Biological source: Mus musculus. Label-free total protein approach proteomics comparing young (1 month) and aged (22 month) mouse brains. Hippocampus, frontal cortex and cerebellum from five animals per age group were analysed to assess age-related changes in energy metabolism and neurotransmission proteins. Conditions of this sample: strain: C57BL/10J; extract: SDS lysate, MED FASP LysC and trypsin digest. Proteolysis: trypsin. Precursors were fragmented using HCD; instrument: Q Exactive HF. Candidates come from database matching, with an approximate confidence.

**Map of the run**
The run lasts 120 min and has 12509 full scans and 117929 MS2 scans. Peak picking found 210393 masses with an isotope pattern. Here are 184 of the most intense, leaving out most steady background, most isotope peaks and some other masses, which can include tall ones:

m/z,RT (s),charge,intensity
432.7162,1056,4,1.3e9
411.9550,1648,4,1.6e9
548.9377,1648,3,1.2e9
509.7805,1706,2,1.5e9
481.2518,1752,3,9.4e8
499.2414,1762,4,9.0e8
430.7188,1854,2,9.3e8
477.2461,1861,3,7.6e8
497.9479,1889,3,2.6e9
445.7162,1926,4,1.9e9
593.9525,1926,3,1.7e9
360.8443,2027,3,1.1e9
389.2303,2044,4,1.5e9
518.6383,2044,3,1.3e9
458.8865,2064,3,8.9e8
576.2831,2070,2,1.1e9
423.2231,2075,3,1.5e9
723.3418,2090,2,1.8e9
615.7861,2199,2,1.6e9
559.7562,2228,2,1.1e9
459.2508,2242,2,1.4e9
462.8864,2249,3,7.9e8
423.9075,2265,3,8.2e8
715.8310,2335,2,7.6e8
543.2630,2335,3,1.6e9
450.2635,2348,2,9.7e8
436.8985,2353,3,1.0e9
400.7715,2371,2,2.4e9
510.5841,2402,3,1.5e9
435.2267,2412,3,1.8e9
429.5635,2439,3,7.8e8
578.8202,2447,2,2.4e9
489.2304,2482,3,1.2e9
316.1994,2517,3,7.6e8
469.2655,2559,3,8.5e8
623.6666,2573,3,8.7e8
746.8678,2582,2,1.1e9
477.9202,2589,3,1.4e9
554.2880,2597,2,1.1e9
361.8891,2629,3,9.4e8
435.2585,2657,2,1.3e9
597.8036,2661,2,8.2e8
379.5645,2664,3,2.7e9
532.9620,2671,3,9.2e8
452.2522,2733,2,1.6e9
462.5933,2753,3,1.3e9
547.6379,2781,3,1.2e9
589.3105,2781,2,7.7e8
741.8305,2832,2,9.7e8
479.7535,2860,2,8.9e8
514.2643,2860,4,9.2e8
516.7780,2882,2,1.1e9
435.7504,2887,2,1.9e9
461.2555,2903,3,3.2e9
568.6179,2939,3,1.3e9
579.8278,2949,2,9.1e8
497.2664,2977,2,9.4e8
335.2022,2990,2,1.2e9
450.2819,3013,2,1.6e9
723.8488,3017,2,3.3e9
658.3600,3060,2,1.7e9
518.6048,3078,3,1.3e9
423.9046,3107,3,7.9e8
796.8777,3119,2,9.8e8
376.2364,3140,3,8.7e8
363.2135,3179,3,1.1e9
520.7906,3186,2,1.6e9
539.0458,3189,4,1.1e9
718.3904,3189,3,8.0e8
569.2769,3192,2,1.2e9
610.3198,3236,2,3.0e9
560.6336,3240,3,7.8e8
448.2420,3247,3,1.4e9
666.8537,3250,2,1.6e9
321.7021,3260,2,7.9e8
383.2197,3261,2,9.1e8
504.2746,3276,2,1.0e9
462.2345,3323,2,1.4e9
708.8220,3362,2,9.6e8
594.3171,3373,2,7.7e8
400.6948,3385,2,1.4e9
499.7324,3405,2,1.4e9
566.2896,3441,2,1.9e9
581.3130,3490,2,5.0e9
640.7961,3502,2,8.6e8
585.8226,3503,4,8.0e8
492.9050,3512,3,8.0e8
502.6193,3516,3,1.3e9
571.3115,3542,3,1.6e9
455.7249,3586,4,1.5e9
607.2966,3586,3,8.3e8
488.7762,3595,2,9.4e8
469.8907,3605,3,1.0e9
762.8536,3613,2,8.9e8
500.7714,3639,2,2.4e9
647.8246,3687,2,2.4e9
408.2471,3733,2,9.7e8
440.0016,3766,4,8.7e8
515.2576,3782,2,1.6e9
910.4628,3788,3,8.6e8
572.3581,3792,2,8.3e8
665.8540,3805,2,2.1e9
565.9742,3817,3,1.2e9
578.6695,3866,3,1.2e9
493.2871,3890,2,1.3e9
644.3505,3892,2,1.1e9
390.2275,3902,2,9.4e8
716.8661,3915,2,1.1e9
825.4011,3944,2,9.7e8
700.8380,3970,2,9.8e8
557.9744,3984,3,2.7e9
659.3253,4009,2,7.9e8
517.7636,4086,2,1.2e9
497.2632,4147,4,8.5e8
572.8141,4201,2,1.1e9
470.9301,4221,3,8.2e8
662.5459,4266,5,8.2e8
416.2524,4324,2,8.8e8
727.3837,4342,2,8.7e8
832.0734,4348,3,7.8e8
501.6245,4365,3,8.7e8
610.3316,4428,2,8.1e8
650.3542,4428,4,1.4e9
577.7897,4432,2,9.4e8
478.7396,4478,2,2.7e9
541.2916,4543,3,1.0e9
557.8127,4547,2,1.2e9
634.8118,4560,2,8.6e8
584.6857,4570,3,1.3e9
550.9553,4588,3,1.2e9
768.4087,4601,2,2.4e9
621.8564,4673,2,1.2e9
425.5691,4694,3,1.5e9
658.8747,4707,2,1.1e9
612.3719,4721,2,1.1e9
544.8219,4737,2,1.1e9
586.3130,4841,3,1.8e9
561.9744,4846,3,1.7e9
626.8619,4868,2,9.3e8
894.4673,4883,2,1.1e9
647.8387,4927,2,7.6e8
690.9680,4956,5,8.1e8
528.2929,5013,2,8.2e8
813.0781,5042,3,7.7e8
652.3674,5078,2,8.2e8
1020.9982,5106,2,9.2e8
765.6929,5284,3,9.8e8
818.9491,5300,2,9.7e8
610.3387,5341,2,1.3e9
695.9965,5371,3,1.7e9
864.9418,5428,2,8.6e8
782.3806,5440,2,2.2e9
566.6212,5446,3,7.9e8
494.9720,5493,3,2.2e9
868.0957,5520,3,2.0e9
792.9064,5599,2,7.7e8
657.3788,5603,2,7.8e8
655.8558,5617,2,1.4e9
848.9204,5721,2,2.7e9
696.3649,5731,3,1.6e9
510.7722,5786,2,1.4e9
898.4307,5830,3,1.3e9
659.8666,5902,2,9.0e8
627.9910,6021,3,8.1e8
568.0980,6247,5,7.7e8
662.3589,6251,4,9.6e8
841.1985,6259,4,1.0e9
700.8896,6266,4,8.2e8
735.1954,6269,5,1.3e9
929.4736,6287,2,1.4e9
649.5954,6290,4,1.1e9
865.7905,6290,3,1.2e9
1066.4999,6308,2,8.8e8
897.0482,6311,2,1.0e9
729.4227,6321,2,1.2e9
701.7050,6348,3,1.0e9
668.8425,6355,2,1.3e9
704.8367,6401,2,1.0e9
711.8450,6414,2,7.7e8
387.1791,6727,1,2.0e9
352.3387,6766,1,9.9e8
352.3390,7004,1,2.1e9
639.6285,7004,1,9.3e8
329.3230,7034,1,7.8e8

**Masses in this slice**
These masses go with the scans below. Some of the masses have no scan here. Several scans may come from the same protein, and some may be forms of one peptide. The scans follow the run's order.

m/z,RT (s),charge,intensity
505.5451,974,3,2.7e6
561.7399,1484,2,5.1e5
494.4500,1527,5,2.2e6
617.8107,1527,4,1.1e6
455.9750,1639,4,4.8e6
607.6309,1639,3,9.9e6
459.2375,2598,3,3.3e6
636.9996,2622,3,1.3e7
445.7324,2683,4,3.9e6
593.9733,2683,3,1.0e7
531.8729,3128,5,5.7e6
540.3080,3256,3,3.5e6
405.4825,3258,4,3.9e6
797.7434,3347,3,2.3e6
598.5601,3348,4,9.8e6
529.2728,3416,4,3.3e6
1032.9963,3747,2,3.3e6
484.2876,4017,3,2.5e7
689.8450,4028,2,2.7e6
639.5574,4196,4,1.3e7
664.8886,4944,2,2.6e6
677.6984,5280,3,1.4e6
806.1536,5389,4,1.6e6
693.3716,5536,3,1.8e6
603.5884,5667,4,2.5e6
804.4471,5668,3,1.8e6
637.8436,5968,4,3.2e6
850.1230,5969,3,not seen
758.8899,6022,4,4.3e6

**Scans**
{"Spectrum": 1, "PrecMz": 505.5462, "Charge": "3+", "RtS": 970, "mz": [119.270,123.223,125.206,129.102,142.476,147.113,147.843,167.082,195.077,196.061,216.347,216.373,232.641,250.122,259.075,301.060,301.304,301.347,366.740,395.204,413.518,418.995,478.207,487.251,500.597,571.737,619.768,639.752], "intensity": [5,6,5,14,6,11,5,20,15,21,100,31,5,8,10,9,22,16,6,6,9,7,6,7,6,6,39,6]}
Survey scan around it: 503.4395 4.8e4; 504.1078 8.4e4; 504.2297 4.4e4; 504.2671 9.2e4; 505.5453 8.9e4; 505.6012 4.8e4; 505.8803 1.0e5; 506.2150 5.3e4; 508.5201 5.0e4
Assignments: no ion series assigned
Ranking: not identified

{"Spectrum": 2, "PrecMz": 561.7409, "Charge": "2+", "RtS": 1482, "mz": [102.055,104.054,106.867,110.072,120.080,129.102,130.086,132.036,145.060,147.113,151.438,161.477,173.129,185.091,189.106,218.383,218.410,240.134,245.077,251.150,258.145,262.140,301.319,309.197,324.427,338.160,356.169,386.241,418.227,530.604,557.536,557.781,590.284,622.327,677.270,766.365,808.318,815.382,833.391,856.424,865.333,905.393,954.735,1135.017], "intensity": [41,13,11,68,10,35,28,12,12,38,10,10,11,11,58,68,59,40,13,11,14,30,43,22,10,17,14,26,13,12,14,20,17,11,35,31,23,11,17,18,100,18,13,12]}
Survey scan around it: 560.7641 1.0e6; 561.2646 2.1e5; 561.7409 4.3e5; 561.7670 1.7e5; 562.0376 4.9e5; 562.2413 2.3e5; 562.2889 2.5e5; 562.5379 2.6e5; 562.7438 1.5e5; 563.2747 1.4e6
Assignments:
147.11  y1
262.14  y2
677.27  y6
808.32  y7
865.33  y8
145.06  b2
258.15  b3
129.10  y1-18
130.09  y1-17
240.13  b3-18
104.05  Imm-M
Ranking:
1. GSLGMDQGDDK 0.99
From: Signal-induced proliferation-associated 1-like protein 1 (Sipa1l1, Q8C0T5)

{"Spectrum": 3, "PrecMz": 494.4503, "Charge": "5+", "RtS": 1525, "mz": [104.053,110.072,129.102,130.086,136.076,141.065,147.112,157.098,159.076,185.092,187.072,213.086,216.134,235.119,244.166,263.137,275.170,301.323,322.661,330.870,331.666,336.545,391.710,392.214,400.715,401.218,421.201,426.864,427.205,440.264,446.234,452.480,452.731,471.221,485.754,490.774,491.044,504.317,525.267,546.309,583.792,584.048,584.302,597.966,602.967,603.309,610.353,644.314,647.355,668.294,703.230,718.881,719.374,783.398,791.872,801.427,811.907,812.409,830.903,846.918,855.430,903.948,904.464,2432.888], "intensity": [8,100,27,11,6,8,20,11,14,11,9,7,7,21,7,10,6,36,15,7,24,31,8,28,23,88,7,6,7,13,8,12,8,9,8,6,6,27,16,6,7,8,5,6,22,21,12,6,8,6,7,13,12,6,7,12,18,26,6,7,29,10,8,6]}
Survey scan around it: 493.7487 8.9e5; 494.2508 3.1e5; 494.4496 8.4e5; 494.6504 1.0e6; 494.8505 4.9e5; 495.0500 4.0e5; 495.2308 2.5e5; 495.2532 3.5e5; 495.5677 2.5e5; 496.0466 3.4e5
Assignments:
147.11  y1
275.17  y2
504.32  y8^2
336.55  y8^3
610.35  y10^2
718.88  y12^2
783.40  y13^2
811.91  y14^2
855.43  y15^2
903.95  y16^2
602.97  y16^3
235.12  b2
331.67  b6^2
129.10  y1-18
130.09  y1-17
846.92  y15-17^2
644.31  b6-18
322.66  b6-18^2
491.04  prec-17^5
157.10  internal-PS-28
159.08  internal-GE-28
185.09  internal-PS
187.07  internal-GE
213.09  internal-PD
216.13  internal-SK
525.27  internal-PSKPD
110.07  Imm-H
812.41  y14^2 iso1
Ranking:
1. HPSKPDPSGECNPDLRLRGHQK 0.90
From: Histone-binding protein RBBP4 (Rbbp4, Q60972)

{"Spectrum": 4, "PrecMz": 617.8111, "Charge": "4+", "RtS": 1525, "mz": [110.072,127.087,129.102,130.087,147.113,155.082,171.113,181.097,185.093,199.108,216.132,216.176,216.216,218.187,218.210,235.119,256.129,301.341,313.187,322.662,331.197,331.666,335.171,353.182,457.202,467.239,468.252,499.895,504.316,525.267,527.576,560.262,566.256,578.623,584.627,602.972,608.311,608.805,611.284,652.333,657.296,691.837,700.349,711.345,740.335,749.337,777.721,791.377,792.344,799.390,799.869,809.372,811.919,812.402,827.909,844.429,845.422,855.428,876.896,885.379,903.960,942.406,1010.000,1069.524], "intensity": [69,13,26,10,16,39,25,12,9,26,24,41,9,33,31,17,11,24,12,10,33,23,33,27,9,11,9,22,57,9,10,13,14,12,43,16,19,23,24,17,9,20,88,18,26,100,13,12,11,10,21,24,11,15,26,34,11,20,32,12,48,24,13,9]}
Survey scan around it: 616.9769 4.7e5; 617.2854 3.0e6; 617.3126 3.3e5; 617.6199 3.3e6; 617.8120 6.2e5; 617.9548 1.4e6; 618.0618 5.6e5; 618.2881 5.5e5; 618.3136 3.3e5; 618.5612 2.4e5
The same neutral mass as scan 3, at another charge and at about the same time. Shared peaks include that scan's b2, b6^2, y1, y8^2, y14^2, y15^2, y16^2 and y16^3.
Assignments:
147.11  y1
504.32  y8^2
811.92  y14^2
855.43  y15^2
903.96  y16^2
602.97  y16^3
1010.00  y18^2
777.72  y21^3
235.12  b2
331.67  b6^2
129.10  y1-18
130.09  y1-17
322.66  b6-18^2
313.19  internal-PSK
525.27  internal-PSKPD
110.07  Imm-H
Ranking:
1. HPSKPDPSGECNPDLRLRGHQK 0.90
From: Histone-binding protein RBBP4 (Rbbp4, Q60972)

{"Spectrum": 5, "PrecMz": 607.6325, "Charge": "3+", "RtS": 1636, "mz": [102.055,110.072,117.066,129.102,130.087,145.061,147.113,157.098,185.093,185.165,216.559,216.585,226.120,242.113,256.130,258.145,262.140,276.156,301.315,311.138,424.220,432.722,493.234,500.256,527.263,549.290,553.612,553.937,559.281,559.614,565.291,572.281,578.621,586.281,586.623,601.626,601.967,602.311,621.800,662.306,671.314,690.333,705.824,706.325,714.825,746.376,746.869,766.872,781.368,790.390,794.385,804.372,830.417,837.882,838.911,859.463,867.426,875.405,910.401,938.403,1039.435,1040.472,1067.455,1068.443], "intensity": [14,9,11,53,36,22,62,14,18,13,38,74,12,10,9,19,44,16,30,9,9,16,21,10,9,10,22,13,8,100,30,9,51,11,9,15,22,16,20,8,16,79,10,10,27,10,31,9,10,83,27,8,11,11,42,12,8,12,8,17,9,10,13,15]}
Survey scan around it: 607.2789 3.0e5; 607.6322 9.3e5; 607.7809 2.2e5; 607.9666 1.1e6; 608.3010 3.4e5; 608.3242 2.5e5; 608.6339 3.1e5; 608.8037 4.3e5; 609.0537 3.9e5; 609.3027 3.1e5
Assignments:
147.11  y1
262.14  y2
549.29  y5
794.39  y8
621.80  y11^2
690.33  y12^2
746.87  y13^2
790.39  y14^2
527.26  y14^3
838.91  y15^2
559.61  y15^3
867.43  y16^2
578.62  y16^3
145.06  b2
242.11  b3
432.72  b8^2
586.28  b11^2
837.88  b16^2
129.10  y1-18
130.09  y1-17
830.42  y15-17^2
311.14  b4-18
424.22  b5-18
671.31  b13-18^2
714.83  b14-18^2
117.07  a2
601.63  prec-18^3
157.10  internal-PS-28
185.09  internal-PS
102.06  Imm-E
110.07  Imm-H
Ranking:
1. SGPSLHREYGSTSSIDK 0.99
From: Signal-induced proliferation-associated 1-like protein 1 (Sipa1l1, Q8C0T5)

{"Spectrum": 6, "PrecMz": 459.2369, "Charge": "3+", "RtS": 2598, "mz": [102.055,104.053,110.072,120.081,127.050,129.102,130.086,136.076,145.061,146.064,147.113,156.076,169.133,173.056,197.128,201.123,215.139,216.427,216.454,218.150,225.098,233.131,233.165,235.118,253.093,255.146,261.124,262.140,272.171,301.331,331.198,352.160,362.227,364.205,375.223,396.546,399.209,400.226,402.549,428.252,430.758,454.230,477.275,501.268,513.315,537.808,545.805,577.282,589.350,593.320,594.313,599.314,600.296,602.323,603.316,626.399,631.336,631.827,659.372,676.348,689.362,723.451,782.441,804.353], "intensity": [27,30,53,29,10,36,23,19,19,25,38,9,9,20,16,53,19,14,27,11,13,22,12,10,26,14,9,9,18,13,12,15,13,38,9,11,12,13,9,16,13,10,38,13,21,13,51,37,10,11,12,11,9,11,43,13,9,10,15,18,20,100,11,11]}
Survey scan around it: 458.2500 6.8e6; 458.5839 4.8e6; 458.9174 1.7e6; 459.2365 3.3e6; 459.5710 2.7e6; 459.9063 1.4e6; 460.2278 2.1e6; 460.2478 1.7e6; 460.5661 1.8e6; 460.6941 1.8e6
Assignments:
272.17  y2
400.23  y3
513.32  y4
626.40  y5
723.45  y6
362.23  y6^2
430.76  y7^2
537.81  y9^2
602.32  y10^2
173.06  b2
255.15  y2-17
593.32  y10-18^2
145.06  a2
352.16  internal-VDH
102.06  Imm-E
110.07  Imm-H
Ranking:
1. DGEVDHPIIQPR 0.99
From: Voltage-dependent L-type calcium channel subunit alpha-1C (Cacna1c, Q01815)

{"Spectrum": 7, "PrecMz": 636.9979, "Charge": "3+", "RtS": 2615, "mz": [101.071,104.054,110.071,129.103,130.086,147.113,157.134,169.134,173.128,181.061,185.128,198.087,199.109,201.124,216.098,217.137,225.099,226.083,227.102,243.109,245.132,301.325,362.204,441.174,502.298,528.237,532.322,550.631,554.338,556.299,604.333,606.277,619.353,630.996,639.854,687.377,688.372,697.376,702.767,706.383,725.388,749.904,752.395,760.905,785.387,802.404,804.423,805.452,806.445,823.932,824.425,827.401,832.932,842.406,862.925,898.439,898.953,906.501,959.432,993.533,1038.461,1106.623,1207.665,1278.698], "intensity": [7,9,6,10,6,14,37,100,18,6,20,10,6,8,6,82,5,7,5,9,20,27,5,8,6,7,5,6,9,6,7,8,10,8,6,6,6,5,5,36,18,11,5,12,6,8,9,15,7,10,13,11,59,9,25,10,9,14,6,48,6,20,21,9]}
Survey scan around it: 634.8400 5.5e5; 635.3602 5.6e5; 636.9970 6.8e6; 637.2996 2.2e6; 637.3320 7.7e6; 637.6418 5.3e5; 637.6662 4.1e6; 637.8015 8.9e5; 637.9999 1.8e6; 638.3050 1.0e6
Assignments:
147.11  y1
532.32  y4
619.35  y5
706.38  y6
805.45  y7
906.50  y8
993.53  y9
1106.62  y10
1207.67  y11
604.33  y11^2
1278.70  y12
639.85  y12^2
725.39  y14^2
760.91  y15^2
804.42  y16^2
832.93  y17^2
245.13  b2
129.10  y1-18
130.09  y1-17
688.37  y6-18
752.40  y15-17^2
823.93  y17-18^2
824.43  y17-17^2
217.14  a2
631.00  prec-18^3
173.13  internal-IS-28
198.09  internal-GSA-18
201.12  internal-IS
216.10  internal-GSA
243.11  internal-AGN
101.07  Imm-Q
104.05  Imm-M
Ranking:
1. LMGSAGNATISTVSSTQRK 0.99
From: Voltage-dependent L-type calcium channel subunit alpha-1C (Cacna1c, Q01815)

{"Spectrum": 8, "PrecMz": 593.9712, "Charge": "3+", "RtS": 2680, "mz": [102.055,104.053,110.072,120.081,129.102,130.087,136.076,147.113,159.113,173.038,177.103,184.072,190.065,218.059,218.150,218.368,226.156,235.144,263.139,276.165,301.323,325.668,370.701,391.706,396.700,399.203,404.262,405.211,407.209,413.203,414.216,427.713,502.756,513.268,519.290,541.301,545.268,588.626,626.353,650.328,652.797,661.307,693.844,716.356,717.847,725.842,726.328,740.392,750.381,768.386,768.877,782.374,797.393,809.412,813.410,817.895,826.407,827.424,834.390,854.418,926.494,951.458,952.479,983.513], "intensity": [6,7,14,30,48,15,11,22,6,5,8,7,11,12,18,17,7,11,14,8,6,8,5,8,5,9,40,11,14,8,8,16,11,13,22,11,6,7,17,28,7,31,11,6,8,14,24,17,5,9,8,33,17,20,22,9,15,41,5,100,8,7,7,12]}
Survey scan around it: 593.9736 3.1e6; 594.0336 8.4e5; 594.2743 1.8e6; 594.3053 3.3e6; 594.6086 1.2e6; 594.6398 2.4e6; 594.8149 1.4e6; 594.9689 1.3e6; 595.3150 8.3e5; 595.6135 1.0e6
Assignments:
147.11  y1
404.26  y3
519.29  y4
650.33  y5
325.67  y5^2
797.39  y6
399.20  y6^2
854.42  y7
427.71  y7^2
826.41  y15^2
226.16  b2
513.27  b5
626.35  b6
740.39  b7
370.70  b7^2
827.42  b8
414.22  b8^2
926.49  b9
983.51  b10
129.10  y1-18
130.09  y1-17
768.88  y14-18^2
817.90  y15-17^2
809.41  b8-18
405.21  b8-18^2
102.06  Imm-E
104.05  Imm-M
120.08  Imm-F
Ranking:
1. KPEGTINSVGFMDTRK 0.99
From: Signal-induced proliferation-associated 1-like protein 1 (Sipa1l1, Q8C0T5)

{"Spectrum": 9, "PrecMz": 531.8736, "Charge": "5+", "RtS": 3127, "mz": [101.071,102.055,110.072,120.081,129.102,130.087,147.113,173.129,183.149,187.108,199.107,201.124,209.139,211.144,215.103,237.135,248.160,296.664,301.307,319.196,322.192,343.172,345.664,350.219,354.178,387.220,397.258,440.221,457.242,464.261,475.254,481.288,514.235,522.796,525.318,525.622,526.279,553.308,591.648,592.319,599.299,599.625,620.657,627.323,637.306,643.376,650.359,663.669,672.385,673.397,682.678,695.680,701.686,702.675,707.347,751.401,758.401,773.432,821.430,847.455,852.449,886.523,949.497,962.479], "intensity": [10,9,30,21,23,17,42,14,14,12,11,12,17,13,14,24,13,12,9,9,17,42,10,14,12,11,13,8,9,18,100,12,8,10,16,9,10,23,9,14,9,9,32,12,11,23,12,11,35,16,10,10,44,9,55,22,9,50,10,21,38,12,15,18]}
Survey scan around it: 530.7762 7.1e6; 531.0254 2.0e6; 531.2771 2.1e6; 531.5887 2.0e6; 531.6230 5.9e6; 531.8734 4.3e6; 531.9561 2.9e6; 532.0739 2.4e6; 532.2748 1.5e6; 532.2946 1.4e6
Assignments:
147.11  y1
248.16  y2
319.20  y3
599.30  b15^3
637.31  b16^3
129.10  y1-18
130.09  y1-17
101.07  Imm-Q
102.06  Imm-E
110.07  Imm-H
Ranking:
1. INHEGEVNRARYMPQNPCIIATK via the M+1 peak 0.50
2. TVSVPVEGRPHGEHEYHLGRSRR 0.10
More than one peptide fits the precursor and some of the fragments.
From: Histone-binding protein RBBP4 (Rbbp4, Q60972), if the peptide is right

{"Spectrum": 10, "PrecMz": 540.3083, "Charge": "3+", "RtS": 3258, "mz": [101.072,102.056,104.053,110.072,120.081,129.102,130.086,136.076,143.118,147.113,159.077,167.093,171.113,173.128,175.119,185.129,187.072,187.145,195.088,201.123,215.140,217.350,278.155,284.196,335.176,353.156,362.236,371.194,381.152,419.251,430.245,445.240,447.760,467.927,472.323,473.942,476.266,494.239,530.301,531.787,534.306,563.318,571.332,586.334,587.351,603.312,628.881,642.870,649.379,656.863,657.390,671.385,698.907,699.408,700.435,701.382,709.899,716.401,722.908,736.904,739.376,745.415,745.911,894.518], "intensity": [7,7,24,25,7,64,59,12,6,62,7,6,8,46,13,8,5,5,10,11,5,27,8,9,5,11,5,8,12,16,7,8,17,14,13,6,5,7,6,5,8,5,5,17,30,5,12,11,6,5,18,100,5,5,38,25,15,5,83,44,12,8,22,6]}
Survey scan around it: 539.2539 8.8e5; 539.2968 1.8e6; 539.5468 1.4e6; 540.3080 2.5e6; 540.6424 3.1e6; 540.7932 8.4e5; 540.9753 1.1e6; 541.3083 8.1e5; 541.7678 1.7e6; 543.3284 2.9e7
Assignments:
147.11  y1
278.16  y2
335.18  y3
709.90  y12^2
201.12  b2
362.24  b6^2
586.33  b10^2
642.87  b11^2
671.39  b12^2
736.90  b13^2
129.10  y1-18
130.09  y1-17
430.25  y4-18
701.38  y12-17^2
173.13  a2
534.31  prec-18^3
143.12  internal-LG-28
171.11  internal-LG
187.15  internal-TL-28
215.14  internal-TL
104.05  Imm-M
136.08  Imm-Y
Ranking:
1. SLPLRRPSYTLGMK 0.90
From: Signal-induced proliferation-associated 1-like protein 1 (Sipa1l1, Q8C0T5)

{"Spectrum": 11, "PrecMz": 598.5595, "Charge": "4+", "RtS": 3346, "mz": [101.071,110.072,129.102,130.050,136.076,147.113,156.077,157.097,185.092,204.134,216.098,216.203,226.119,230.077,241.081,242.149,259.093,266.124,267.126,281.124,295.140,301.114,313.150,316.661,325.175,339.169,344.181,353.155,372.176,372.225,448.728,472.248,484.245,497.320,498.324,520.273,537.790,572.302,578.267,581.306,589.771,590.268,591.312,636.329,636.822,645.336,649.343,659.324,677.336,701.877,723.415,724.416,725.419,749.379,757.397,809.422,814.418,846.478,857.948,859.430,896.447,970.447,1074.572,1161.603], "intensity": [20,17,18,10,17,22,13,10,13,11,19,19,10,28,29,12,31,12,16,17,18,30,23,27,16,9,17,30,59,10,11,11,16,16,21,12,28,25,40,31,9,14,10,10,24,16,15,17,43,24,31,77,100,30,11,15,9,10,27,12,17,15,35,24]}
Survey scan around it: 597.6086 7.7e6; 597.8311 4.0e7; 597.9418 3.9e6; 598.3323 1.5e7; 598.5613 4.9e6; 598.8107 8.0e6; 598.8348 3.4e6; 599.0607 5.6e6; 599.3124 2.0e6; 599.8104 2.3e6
Assignments:
147.11  y1
204.13  y2
846.48  y8
1074.57  y10
537.79  y10^2
1161.60  y11
581.31  y11^2
645.34  y12^2
701.88  y13^2
809.42  y15^2
857.95  y16^2
572.30  y16^3
266.12  b3
353.16  b4
578.27  b6
677.34  b7
339.17  b7^2
659.32  b13^2
129.10  y1-18
636.33  y12-18^2
636.82  y12-17^2
757.40  y14-17^2
281.12  b6-17^2
101.07  a2
649.34  a7
295.14  internal-SPQ-18
313.15  internal-SPQ
110.07  Imm-H
Ranking:
1. GAHSPQVPSQLQSPMTSRLNAGK 0.99
From: Signal-induced proliferation-associated 1-like protein 1 (Sipa1l1, Q8C0T5)

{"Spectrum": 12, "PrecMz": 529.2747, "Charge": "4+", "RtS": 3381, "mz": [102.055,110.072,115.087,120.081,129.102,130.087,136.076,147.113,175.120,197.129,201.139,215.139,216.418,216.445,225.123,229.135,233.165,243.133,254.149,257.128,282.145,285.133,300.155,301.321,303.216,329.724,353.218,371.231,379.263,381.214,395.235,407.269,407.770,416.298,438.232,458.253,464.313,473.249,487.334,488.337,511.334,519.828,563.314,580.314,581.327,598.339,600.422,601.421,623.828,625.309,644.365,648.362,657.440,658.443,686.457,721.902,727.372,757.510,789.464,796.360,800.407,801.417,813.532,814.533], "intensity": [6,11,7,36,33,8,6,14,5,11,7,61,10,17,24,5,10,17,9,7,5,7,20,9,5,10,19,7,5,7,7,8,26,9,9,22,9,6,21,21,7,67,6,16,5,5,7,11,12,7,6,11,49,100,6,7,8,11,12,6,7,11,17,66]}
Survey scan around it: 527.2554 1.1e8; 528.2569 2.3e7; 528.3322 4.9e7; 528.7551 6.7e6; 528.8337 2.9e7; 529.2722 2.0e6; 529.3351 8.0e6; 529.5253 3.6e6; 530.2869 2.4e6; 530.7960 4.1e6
Assignments:
175.12  y1
458.25  y8^2
580.31  y10^2
623.83  y11^2
285.13  b2
598.34  y5-18
801.42  y7-17
727.37  y13-18^2
625.31  b6-18
110.07  Imm-H
120.08  Imm-F
Ranking:
1. FHALSSPQSPFPTTPTSRR 0.90
From: Signal-induced proliferation-associated 1-like protein 1 (Sipa1l1, Q8C0T5)
Likely co-fragmented peptide: ELGVGLALRK [z=2] - y1 147.11, b2 243.13, b3 300.16, y2 303.22, y3 416.30, y4 487.33, y6 657.44, y8 813.53

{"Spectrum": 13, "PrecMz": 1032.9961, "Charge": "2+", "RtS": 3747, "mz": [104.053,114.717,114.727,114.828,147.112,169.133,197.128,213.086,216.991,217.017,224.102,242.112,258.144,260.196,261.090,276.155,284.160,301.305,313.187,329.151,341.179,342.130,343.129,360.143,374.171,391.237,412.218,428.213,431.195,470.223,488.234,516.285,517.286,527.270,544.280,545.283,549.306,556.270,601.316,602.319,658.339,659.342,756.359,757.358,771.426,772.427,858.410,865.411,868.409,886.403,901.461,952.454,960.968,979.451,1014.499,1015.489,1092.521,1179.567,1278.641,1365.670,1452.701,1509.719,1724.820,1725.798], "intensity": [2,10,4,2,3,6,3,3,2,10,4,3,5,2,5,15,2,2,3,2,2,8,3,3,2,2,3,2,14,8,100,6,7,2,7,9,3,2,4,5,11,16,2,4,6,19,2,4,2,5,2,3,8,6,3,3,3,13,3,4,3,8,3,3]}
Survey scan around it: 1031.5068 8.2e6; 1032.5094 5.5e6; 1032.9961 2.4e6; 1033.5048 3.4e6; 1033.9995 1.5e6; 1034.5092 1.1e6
Assignments:
147.11  y1
260.20  y2
391.24  y3
549.31  y5
865.41  y8
979.45  y9
1092.52  y10
1179.57  y11
1278.64  y12
1365.67  y13
1452.70  y14
1509.72  y15
1724.82  y17
960.97  y19^2
242.11  b3
341.18  b4
428.21  b5
556.27  b6
952.45  y19-17^2
224.10  b3-18
868.41  b10-18
313.19  a4
284.16  internal-SPV
412.22  internal-PVSQ
104.05  Imm-M
Ranking:
1. GSPVSQGSSVSLNSNDSAMLK 0.99
From: Signal-induced proliferation-associated 1-like protein 1 (Sipa1l1, Q8C0T5)

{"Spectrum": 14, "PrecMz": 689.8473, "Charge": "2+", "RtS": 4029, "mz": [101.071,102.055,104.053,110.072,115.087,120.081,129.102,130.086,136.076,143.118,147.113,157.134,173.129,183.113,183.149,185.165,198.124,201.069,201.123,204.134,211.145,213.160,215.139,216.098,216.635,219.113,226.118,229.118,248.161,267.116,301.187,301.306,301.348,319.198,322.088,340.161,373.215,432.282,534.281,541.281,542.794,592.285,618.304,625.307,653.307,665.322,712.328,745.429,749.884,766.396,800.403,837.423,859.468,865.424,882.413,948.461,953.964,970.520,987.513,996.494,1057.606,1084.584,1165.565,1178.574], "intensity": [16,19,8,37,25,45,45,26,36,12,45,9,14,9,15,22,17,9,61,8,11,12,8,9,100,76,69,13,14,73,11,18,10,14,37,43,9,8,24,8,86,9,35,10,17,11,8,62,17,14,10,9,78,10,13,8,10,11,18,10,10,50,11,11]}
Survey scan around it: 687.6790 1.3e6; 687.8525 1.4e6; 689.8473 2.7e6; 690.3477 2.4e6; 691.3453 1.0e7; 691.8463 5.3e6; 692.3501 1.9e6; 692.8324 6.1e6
Assignments:
147.11  y1
248.16  y2
319.20  y3
432.28  y4
745.43  y7
373.22  y7^2
859.47  y8
1084.58  y10
542.79  y10^2
129.10  y1-18
130.09  y1-17
301.19  y3-18
534.28  y10-17^2
267.12  a2
340.16  internal-PQN
653.31  internal-PQNPCI
101.07  Imm-Q
104.05  Imm-M
136.08  Imm-Y
Ranking:
1. YMPQNPCIIATK 0.99
From: Histone-binding protein RBBP4 (Rbbp4, Q60972)

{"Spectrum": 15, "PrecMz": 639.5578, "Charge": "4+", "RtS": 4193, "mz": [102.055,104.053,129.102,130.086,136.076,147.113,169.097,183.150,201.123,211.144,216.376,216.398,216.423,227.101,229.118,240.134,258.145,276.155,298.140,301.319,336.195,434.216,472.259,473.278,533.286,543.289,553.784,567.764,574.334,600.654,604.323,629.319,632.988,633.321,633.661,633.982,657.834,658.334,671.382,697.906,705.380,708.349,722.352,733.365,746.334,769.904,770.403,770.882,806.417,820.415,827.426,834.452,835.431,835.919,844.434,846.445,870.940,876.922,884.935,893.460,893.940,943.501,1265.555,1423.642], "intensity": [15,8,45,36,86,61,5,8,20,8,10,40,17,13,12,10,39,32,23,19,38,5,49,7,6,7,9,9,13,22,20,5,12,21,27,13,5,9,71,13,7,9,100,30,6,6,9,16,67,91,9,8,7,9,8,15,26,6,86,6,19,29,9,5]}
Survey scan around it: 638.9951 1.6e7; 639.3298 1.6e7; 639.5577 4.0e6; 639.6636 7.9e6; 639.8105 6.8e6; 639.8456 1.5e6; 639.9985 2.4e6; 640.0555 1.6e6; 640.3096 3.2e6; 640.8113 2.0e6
Assignments:
147.11  y1
574.33  y5
671.38  y6
336.20  y6^2
834.45  y7
1423.64  b13
129.10  y1-18
130.09  y1-17
298.14  internal-PAE
102.06  Imm-E
104.05  Imm-M
136.08  Imm-Y
Ranking:
1. TGPAESMDSRFLMPEAYPSSPRK via the M+1 peak 0.60
From: Signal-induced proliferation-associated 1-like protein 1 (Sipa1l1, Q8C0T5), if the peptide is right

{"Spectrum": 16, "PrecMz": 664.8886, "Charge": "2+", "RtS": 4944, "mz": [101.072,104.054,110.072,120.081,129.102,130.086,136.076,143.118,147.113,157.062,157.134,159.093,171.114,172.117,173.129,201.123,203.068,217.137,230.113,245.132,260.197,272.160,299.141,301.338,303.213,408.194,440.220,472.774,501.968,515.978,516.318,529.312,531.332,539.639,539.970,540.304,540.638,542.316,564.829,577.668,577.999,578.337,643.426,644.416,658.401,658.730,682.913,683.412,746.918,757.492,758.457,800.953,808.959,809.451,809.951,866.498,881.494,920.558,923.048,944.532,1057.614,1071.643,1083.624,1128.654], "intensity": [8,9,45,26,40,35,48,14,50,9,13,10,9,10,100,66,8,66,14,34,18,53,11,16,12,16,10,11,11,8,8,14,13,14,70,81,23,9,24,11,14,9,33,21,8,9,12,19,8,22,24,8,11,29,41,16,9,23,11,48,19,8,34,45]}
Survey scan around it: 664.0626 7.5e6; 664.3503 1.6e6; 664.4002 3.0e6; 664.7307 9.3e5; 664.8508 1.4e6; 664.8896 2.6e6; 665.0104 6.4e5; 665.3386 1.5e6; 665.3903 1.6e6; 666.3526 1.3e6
Assignments:
147.11  y1
260.20  y2
643.43  y5
758.46  y6
944.53  y7
472.77  y7^2
1057.61  y8
529.31  y8^2
1128.65  y9
564.83  y9^2
201.12  b2
272.16  b3
129.10  y1-18
130.09  y1-17
173.13  a2
159.09  Imm-W
Ranking:
1. TVALWDLRNLK 0.99
From: Histone-binding protein RBBP4 (Rbbp4, Q60972) (or a close relative)

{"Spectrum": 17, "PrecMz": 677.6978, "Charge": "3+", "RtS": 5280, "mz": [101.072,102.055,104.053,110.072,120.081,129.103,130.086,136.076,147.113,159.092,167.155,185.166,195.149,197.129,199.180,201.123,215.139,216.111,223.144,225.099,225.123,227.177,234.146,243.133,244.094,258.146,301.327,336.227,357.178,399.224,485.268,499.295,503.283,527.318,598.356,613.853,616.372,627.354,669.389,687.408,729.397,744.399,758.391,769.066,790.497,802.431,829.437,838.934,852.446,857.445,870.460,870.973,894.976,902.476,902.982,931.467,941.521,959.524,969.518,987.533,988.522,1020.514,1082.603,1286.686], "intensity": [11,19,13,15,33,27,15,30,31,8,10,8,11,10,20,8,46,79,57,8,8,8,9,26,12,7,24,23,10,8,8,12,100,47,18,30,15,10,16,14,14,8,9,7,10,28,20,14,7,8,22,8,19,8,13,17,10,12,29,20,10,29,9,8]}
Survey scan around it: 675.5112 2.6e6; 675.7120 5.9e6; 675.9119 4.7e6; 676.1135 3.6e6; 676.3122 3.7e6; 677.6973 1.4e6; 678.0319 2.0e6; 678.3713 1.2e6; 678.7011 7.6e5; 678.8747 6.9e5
Assignments:
147.11  y1
503.28  y5
616.37  y6
687.41  y7
802.43  y8
931.47  y9
894.98  y17^2
243.13  b2
744.40  b6
987.53  b9
129.10  y1-18
130.09  y1-17
201.12  y2-17
485.27  y5-18
598.36  y6-18
669.39  y7-18
225.12  b2-18
870.46  b8-18
969.52  b9-18
1082.60  b10-18
102.06  a1
215.14  a2
357.18  internal-PSTA
399.22  internal-IPST
104.05  Imm-M
Ranking:
1. ELMTLRGSVLEDAIPSTAK 0.99
From: Signal-induced proliferation-associated 1-like protein 1 (Sipa1l1, Q8C0T5)

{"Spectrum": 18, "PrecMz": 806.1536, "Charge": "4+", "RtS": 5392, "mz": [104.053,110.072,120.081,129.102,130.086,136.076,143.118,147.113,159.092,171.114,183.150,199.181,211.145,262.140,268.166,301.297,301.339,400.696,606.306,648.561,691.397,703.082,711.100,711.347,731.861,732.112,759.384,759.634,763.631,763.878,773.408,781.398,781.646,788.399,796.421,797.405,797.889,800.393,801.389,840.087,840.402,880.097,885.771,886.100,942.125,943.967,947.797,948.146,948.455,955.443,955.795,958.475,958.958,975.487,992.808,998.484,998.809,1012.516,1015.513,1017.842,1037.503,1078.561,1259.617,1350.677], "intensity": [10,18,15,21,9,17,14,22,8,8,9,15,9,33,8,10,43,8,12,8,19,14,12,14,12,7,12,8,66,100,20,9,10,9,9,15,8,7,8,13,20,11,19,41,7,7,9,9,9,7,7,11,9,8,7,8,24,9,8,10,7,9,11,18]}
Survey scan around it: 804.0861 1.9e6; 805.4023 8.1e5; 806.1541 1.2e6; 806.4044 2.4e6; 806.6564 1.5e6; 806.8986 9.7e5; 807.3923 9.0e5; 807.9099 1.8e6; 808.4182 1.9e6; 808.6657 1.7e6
Assignments:
147.11  y1
606.31  y5
800.39  y7
400.70  y7^2
958.48  y17^2
1259.62  y23^2
840.09  y23^3
885.77  y24^3
947.80  y25^3
1017.84  y27^3
763.63  y27^4
781.40  y28^4
171.11  b2
268.17  b3
129.10  y1-18
130.09  y1-17
773.41  b7-18
143.12  a2
104.05  Imm-M
110.07  Imm-H
159.09  Imm-W
763.88  y27^4 iso1
781.65  y28^4 iso1
886.10  y24^3 iso1
Ranking:
1. VAPLWHSSSEVLSLADRTLETEGHGMDRK 0.90
From: Signal-induced proliferation-associated 1-like protein 1 (Sipa1l1, Q8C0T5)

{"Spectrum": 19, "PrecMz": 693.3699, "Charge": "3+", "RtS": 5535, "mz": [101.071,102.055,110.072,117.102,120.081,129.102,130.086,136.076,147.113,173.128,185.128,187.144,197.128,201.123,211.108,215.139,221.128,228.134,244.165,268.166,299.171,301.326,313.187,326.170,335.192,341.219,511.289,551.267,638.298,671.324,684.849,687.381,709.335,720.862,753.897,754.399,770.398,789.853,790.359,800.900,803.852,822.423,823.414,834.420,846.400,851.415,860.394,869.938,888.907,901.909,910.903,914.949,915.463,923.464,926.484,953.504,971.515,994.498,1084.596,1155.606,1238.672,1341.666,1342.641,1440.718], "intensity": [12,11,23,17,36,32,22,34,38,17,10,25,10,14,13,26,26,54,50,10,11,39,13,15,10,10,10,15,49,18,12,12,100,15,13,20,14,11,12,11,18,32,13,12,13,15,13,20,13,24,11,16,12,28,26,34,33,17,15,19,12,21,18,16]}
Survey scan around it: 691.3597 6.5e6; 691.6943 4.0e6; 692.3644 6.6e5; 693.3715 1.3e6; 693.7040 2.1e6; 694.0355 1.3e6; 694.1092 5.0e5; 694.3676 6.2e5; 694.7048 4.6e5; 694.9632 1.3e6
Assignments:
147.11  y1
335.19  y3
551.27  y5
638.30  y6
709.34  y7
822.42  y8
923.46  y9
994.50  y10
971.52  b9
1084.60  b10
129.10  y1-18
130.09  y1-17
953.50  b9-18
1238.67  b12-18
102.06  a1
215.14  a2
Ranking:
1. ELDTRVIGSIATIASSESTK 0.90
From: VPS10 domain-containing receptor SorCS3 (Sorcs3, Q8VI51)

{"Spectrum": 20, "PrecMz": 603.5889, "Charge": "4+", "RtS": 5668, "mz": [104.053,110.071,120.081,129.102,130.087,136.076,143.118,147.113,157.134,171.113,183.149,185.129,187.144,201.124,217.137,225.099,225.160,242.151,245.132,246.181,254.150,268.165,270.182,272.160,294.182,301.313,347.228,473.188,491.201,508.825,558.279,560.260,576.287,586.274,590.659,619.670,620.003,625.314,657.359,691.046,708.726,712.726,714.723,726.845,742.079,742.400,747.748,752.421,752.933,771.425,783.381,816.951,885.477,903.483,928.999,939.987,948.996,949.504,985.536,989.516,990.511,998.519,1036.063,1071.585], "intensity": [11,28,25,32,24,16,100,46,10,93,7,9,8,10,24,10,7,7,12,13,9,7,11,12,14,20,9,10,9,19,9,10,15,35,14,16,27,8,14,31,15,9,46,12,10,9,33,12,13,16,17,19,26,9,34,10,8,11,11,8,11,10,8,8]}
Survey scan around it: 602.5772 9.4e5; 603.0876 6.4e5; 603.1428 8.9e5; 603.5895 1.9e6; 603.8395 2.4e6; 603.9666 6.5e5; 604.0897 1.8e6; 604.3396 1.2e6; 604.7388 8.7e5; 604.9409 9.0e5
Assignments:
147.11  y1
246.18  y2
347.23  y3
508.83  y9^2
752.42  y13^2
816.95  y14^2
885.48  y15^2
590.66  y15^3
929.00  y16^2
619.67  y16^3
985.54  y17^2
657.36  y17^3
1036.06  y18^2
691.05  y18^3
1071.59  y19^2
714.72  y19^3
747.75  y20^3
771.43  y21^3
171.11  b2
270.18  b3
129.10  y1-18
130.09  y1-17
143.12  a2
201.12  internal-LS
217.14  internal-MI-28
225.10  internal-SH
242.15  internal-AVA
245.13  internal-MI
254.15  internal-VAT-18
272.16  internal-VAT
104.05  Imm-M
110.07  Imm-H
620.00  y16^3 iso1
Ranking:
1. VAVATLSHEQMIDLLRTSVTVK 0.99
From: Signal-induced proliferation-associated 1-like protein 1 (Sipa1l1, Q8C0T5)

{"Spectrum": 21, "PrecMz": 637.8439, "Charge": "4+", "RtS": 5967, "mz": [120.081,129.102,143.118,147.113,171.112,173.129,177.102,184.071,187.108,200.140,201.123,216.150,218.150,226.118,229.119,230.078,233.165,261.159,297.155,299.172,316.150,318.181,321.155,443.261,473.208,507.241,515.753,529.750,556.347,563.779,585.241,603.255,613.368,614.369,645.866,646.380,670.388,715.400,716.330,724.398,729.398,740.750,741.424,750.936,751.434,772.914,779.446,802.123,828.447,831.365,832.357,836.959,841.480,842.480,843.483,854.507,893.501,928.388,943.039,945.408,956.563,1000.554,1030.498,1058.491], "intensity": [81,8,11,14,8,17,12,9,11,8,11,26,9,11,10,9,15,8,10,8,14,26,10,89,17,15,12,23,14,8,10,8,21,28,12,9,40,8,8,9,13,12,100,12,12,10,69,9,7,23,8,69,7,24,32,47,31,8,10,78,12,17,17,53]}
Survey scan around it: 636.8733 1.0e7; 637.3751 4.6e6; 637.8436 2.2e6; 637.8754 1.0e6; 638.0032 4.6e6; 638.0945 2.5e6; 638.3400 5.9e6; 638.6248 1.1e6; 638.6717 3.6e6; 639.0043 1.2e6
Assignments:
147.11  y1
645.87  y10^2
750.94  y12^2
779.45  y13^2
836.96  y14^2
893.50  y15^2
943.04  y16^2
1000.55  y17^2
129.10  y1-18
828.45  y14-17^2
184.07  b3-18
316.15  internal-SLD
120.08  Imm-F
751.43  y12^2 iso1
Ranking:
1. GSGFSLDVIDGPISQRENLRLFK 0.90
From: Signal-induced proliferation-associated 1-like protein 1 (Sipa1l1, Q8C0T5)

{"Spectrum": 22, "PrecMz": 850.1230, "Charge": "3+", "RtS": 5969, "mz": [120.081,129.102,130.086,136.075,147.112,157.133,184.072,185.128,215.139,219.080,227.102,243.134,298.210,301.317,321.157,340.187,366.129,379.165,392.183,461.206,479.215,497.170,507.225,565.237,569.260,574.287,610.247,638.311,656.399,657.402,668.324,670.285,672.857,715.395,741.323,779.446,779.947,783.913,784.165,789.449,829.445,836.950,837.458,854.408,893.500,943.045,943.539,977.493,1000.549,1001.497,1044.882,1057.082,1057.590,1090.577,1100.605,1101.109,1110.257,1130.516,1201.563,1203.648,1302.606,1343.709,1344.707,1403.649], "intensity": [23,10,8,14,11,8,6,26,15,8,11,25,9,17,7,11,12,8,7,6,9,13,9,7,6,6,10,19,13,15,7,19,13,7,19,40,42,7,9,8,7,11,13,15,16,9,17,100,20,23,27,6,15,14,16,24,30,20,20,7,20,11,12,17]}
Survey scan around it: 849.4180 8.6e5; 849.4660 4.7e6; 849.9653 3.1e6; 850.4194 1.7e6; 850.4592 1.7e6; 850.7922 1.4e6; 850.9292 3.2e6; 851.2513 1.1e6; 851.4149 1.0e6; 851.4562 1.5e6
The same neutral mass as scan 21, at another charge and at about the same time. Recurring here: scan 21's y1, y13^2, y14^2, y15^2, y16^2 and y17^2.
Assignments:
147.11  y1
779.45  y13^2
836.95  y14^2
893.50  y15^2
943.05  y16^2
1000.55  y17^2
1057.08  y18^2
1100.61  y19^2
129.10  y1-18
130.09  y1-17
184.07  b3-18
120.08  Imm-F
779.95  y13^2 iso1
837.46  y14^2 iso1
943.54  y16^2 iso1
1057.59  y18^2 iso1
1101.11  y19^2 iso1
Ranking:
1. GSGFSLDVIDGPISQRENLRLFK 0.90
From: Signal-induced proliferation-associated 1-like protein 1 (Sipa1l1, Q8C0T5)
Likely co-fragmented peptide: LALTTAEFLAYQCEK [z=2] - b2 185.13, b3 298.21, y3 379.17, y4 507.23, y5 670.29, y6 741.32, y7 854.41, y9 1130.52, y11 1302.61, y12 1403.65

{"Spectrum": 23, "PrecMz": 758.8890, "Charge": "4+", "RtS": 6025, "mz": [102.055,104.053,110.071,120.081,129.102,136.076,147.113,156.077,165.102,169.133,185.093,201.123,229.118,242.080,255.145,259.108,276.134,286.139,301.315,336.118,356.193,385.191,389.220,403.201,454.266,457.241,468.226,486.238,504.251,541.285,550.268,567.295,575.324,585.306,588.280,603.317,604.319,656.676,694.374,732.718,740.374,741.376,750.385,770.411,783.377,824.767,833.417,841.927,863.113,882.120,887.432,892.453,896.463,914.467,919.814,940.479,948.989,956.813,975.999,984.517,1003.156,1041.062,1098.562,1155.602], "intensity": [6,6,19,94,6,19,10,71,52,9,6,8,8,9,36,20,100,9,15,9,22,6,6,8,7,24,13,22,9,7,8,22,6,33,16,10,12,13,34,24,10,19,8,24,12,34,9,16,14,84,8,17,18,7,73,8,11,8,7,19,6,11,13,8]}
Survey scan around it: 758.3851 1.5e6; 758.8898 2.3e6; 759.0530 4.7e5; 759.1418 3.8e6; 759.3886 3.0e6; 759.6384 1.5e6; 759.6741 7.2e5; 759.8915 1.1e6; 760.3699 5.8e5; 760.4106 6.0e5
Assignments:
841.93  y15^2
892.45  y16^2
948.99  y17^2
984.52  y18^2
656.68  y18^3
1041.06  y19^2
694.37  y19^3
1098.56  y20^2
732.72  y20^3
770.41  y21^3
824.77  y22^3
863.11  y23^3
882.12  y24^3
919.81  y25^3
276.13  b2
389.22  b3
468.23  y8-18^2
833.42  y15-17^2
940.48  y17-17^2
976.00  y18-17^2
259.11  b2-17
185.09  internal-PS
201.12  internal-LD-28
229.12  internal-LD
286.14  internal-IGD
336.12  internal-GDY
104.05  Imm-M
120.08  Imm-F
136.08  Imm-Y
Ranking:
1. FQIGDYLDIAITPPNRAPPSSGRMRPY 0.90
From: Histone deacetylase complex subunit SAP18 (Sap18, O55128)

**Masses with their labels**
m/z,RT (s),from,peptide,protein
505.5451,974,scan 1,not assigned,-
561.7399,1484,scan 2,GSLGMDQGDDK,Sipa1l1
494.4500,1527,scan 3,HPSKPDPSGECNPDLRLRGHQK,Rbbp4
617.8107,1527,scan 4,HPSKPDPSGECNPDLRLRGHQK,Rbbp4
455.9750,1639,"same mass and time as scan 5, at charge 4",SGPSLHREYGSTSSIDK,Sipa1l1
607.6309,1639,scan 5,SGPSLHREYGSTSSIDK,Sipa1l1
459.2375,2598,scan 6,DGEVDHPIIQPR,Cacna1c
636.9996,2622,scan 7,LMGSAGNATISTVSSTQRK,Cacna1c
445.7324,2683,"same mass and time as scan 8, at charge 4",KPEGTINSVGFMDTRK,Sipa1l1
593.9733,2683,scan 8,KPEGTINSVGFMDTRK,Sipa1l1
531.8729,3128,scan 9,INHEGEVNRARYMPQNPCIIATK via the M+1 peak (uncertain),"Rbbp4, if the peptide is right"
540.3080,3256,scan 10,SLPLRRPSYTLGMK,Sipa1l1
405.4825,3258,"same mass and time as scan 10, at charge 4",SLPLRRPSYTLGMK,Sipa1l1
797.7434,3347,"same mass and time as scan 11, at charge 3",GAHSPQVPSQLQSPMTSRLNAGK,Sipa1l1
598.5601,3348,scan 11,GAHSPQVPSQLQSPMTSRLNAGK,Sipa1l1
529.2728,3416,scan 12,FHALSSPQSPFPTTPTSRR,Sipa1l1
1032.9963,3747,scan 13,GSPVSQGSSVSLNSNDSAMLK,Sipa1l1
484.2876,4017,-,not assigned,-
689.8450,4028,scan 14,YMPQNPCIIATK,Rbbp4
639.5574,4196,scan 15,TGPAESMDSRFLMPEAYPSSPRK via the M+1 peak (uncertain),"Sipa1l1, if the peptide is right"
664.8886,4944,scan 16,TVALWDLRNLK,Rbbp4 (or a close relative)
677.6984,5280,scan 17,ELMTLRGSVLEDAIPSTAK,Sipa1l1
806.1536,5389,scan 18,VAPLWHSSSEVLSLADRTLETEGHGMDRK,Sipa1l1
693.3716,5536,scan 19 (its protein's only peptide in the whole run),ELDTRVIGSIATIASSESTK,Sorcs3 (rests on one peptide)
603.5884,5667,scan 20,VAVATLSHEQMIDLLRTSVTVK,Sipa1l1
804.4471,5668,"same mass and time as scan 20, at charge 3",VAVATLSHEQMIDLLRTSVTVK,Sipa1l1
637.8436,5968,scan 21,GSGFSLDVIDGPISQRENLRLFK,Sipa1l1
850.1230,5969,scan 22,GSGFSLDVIDGPISQRENLRLFK,Sipa1l1
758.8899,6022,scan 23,FQIGDYLDIAITPPNRAPPSSGRMRPY,Sap18

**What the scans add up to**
- Scans 2, 5, 8, 10, 11, 12, 13, 17, 18, 20, 21 and 22: 11 peptides of Signal-induced proliferation-associated 1-like protein 1 (Sipa1l1, Q8C0T5). These scans cover residues 113-133, 198-214, 254-276, 396-406, 543-561, 1000-1021, 1075-1097, 1338-1366, 1468-1483, 1539-1557 and 1604-1617 of its 1782 residues. Scan 15 may belong here too.
- Scans 3, 4, 14 and 16: 3 peptides of Histone-binding protein RBBP4 (Rbbp4, Q60972). These scans cover residues 132-143, 157-178 and 297-307 of its 425 residues. 1 of the peptides could also come from a close relative. Scan 9 may belong here too.
- Scans 6 and 7: 2 peptides of Voltage-dependent L-type calcium channel subunit alpha-1C (Cacna1c, Q01815). These scans cover residues 64-82 and 1078-1089 of its 2139 residues.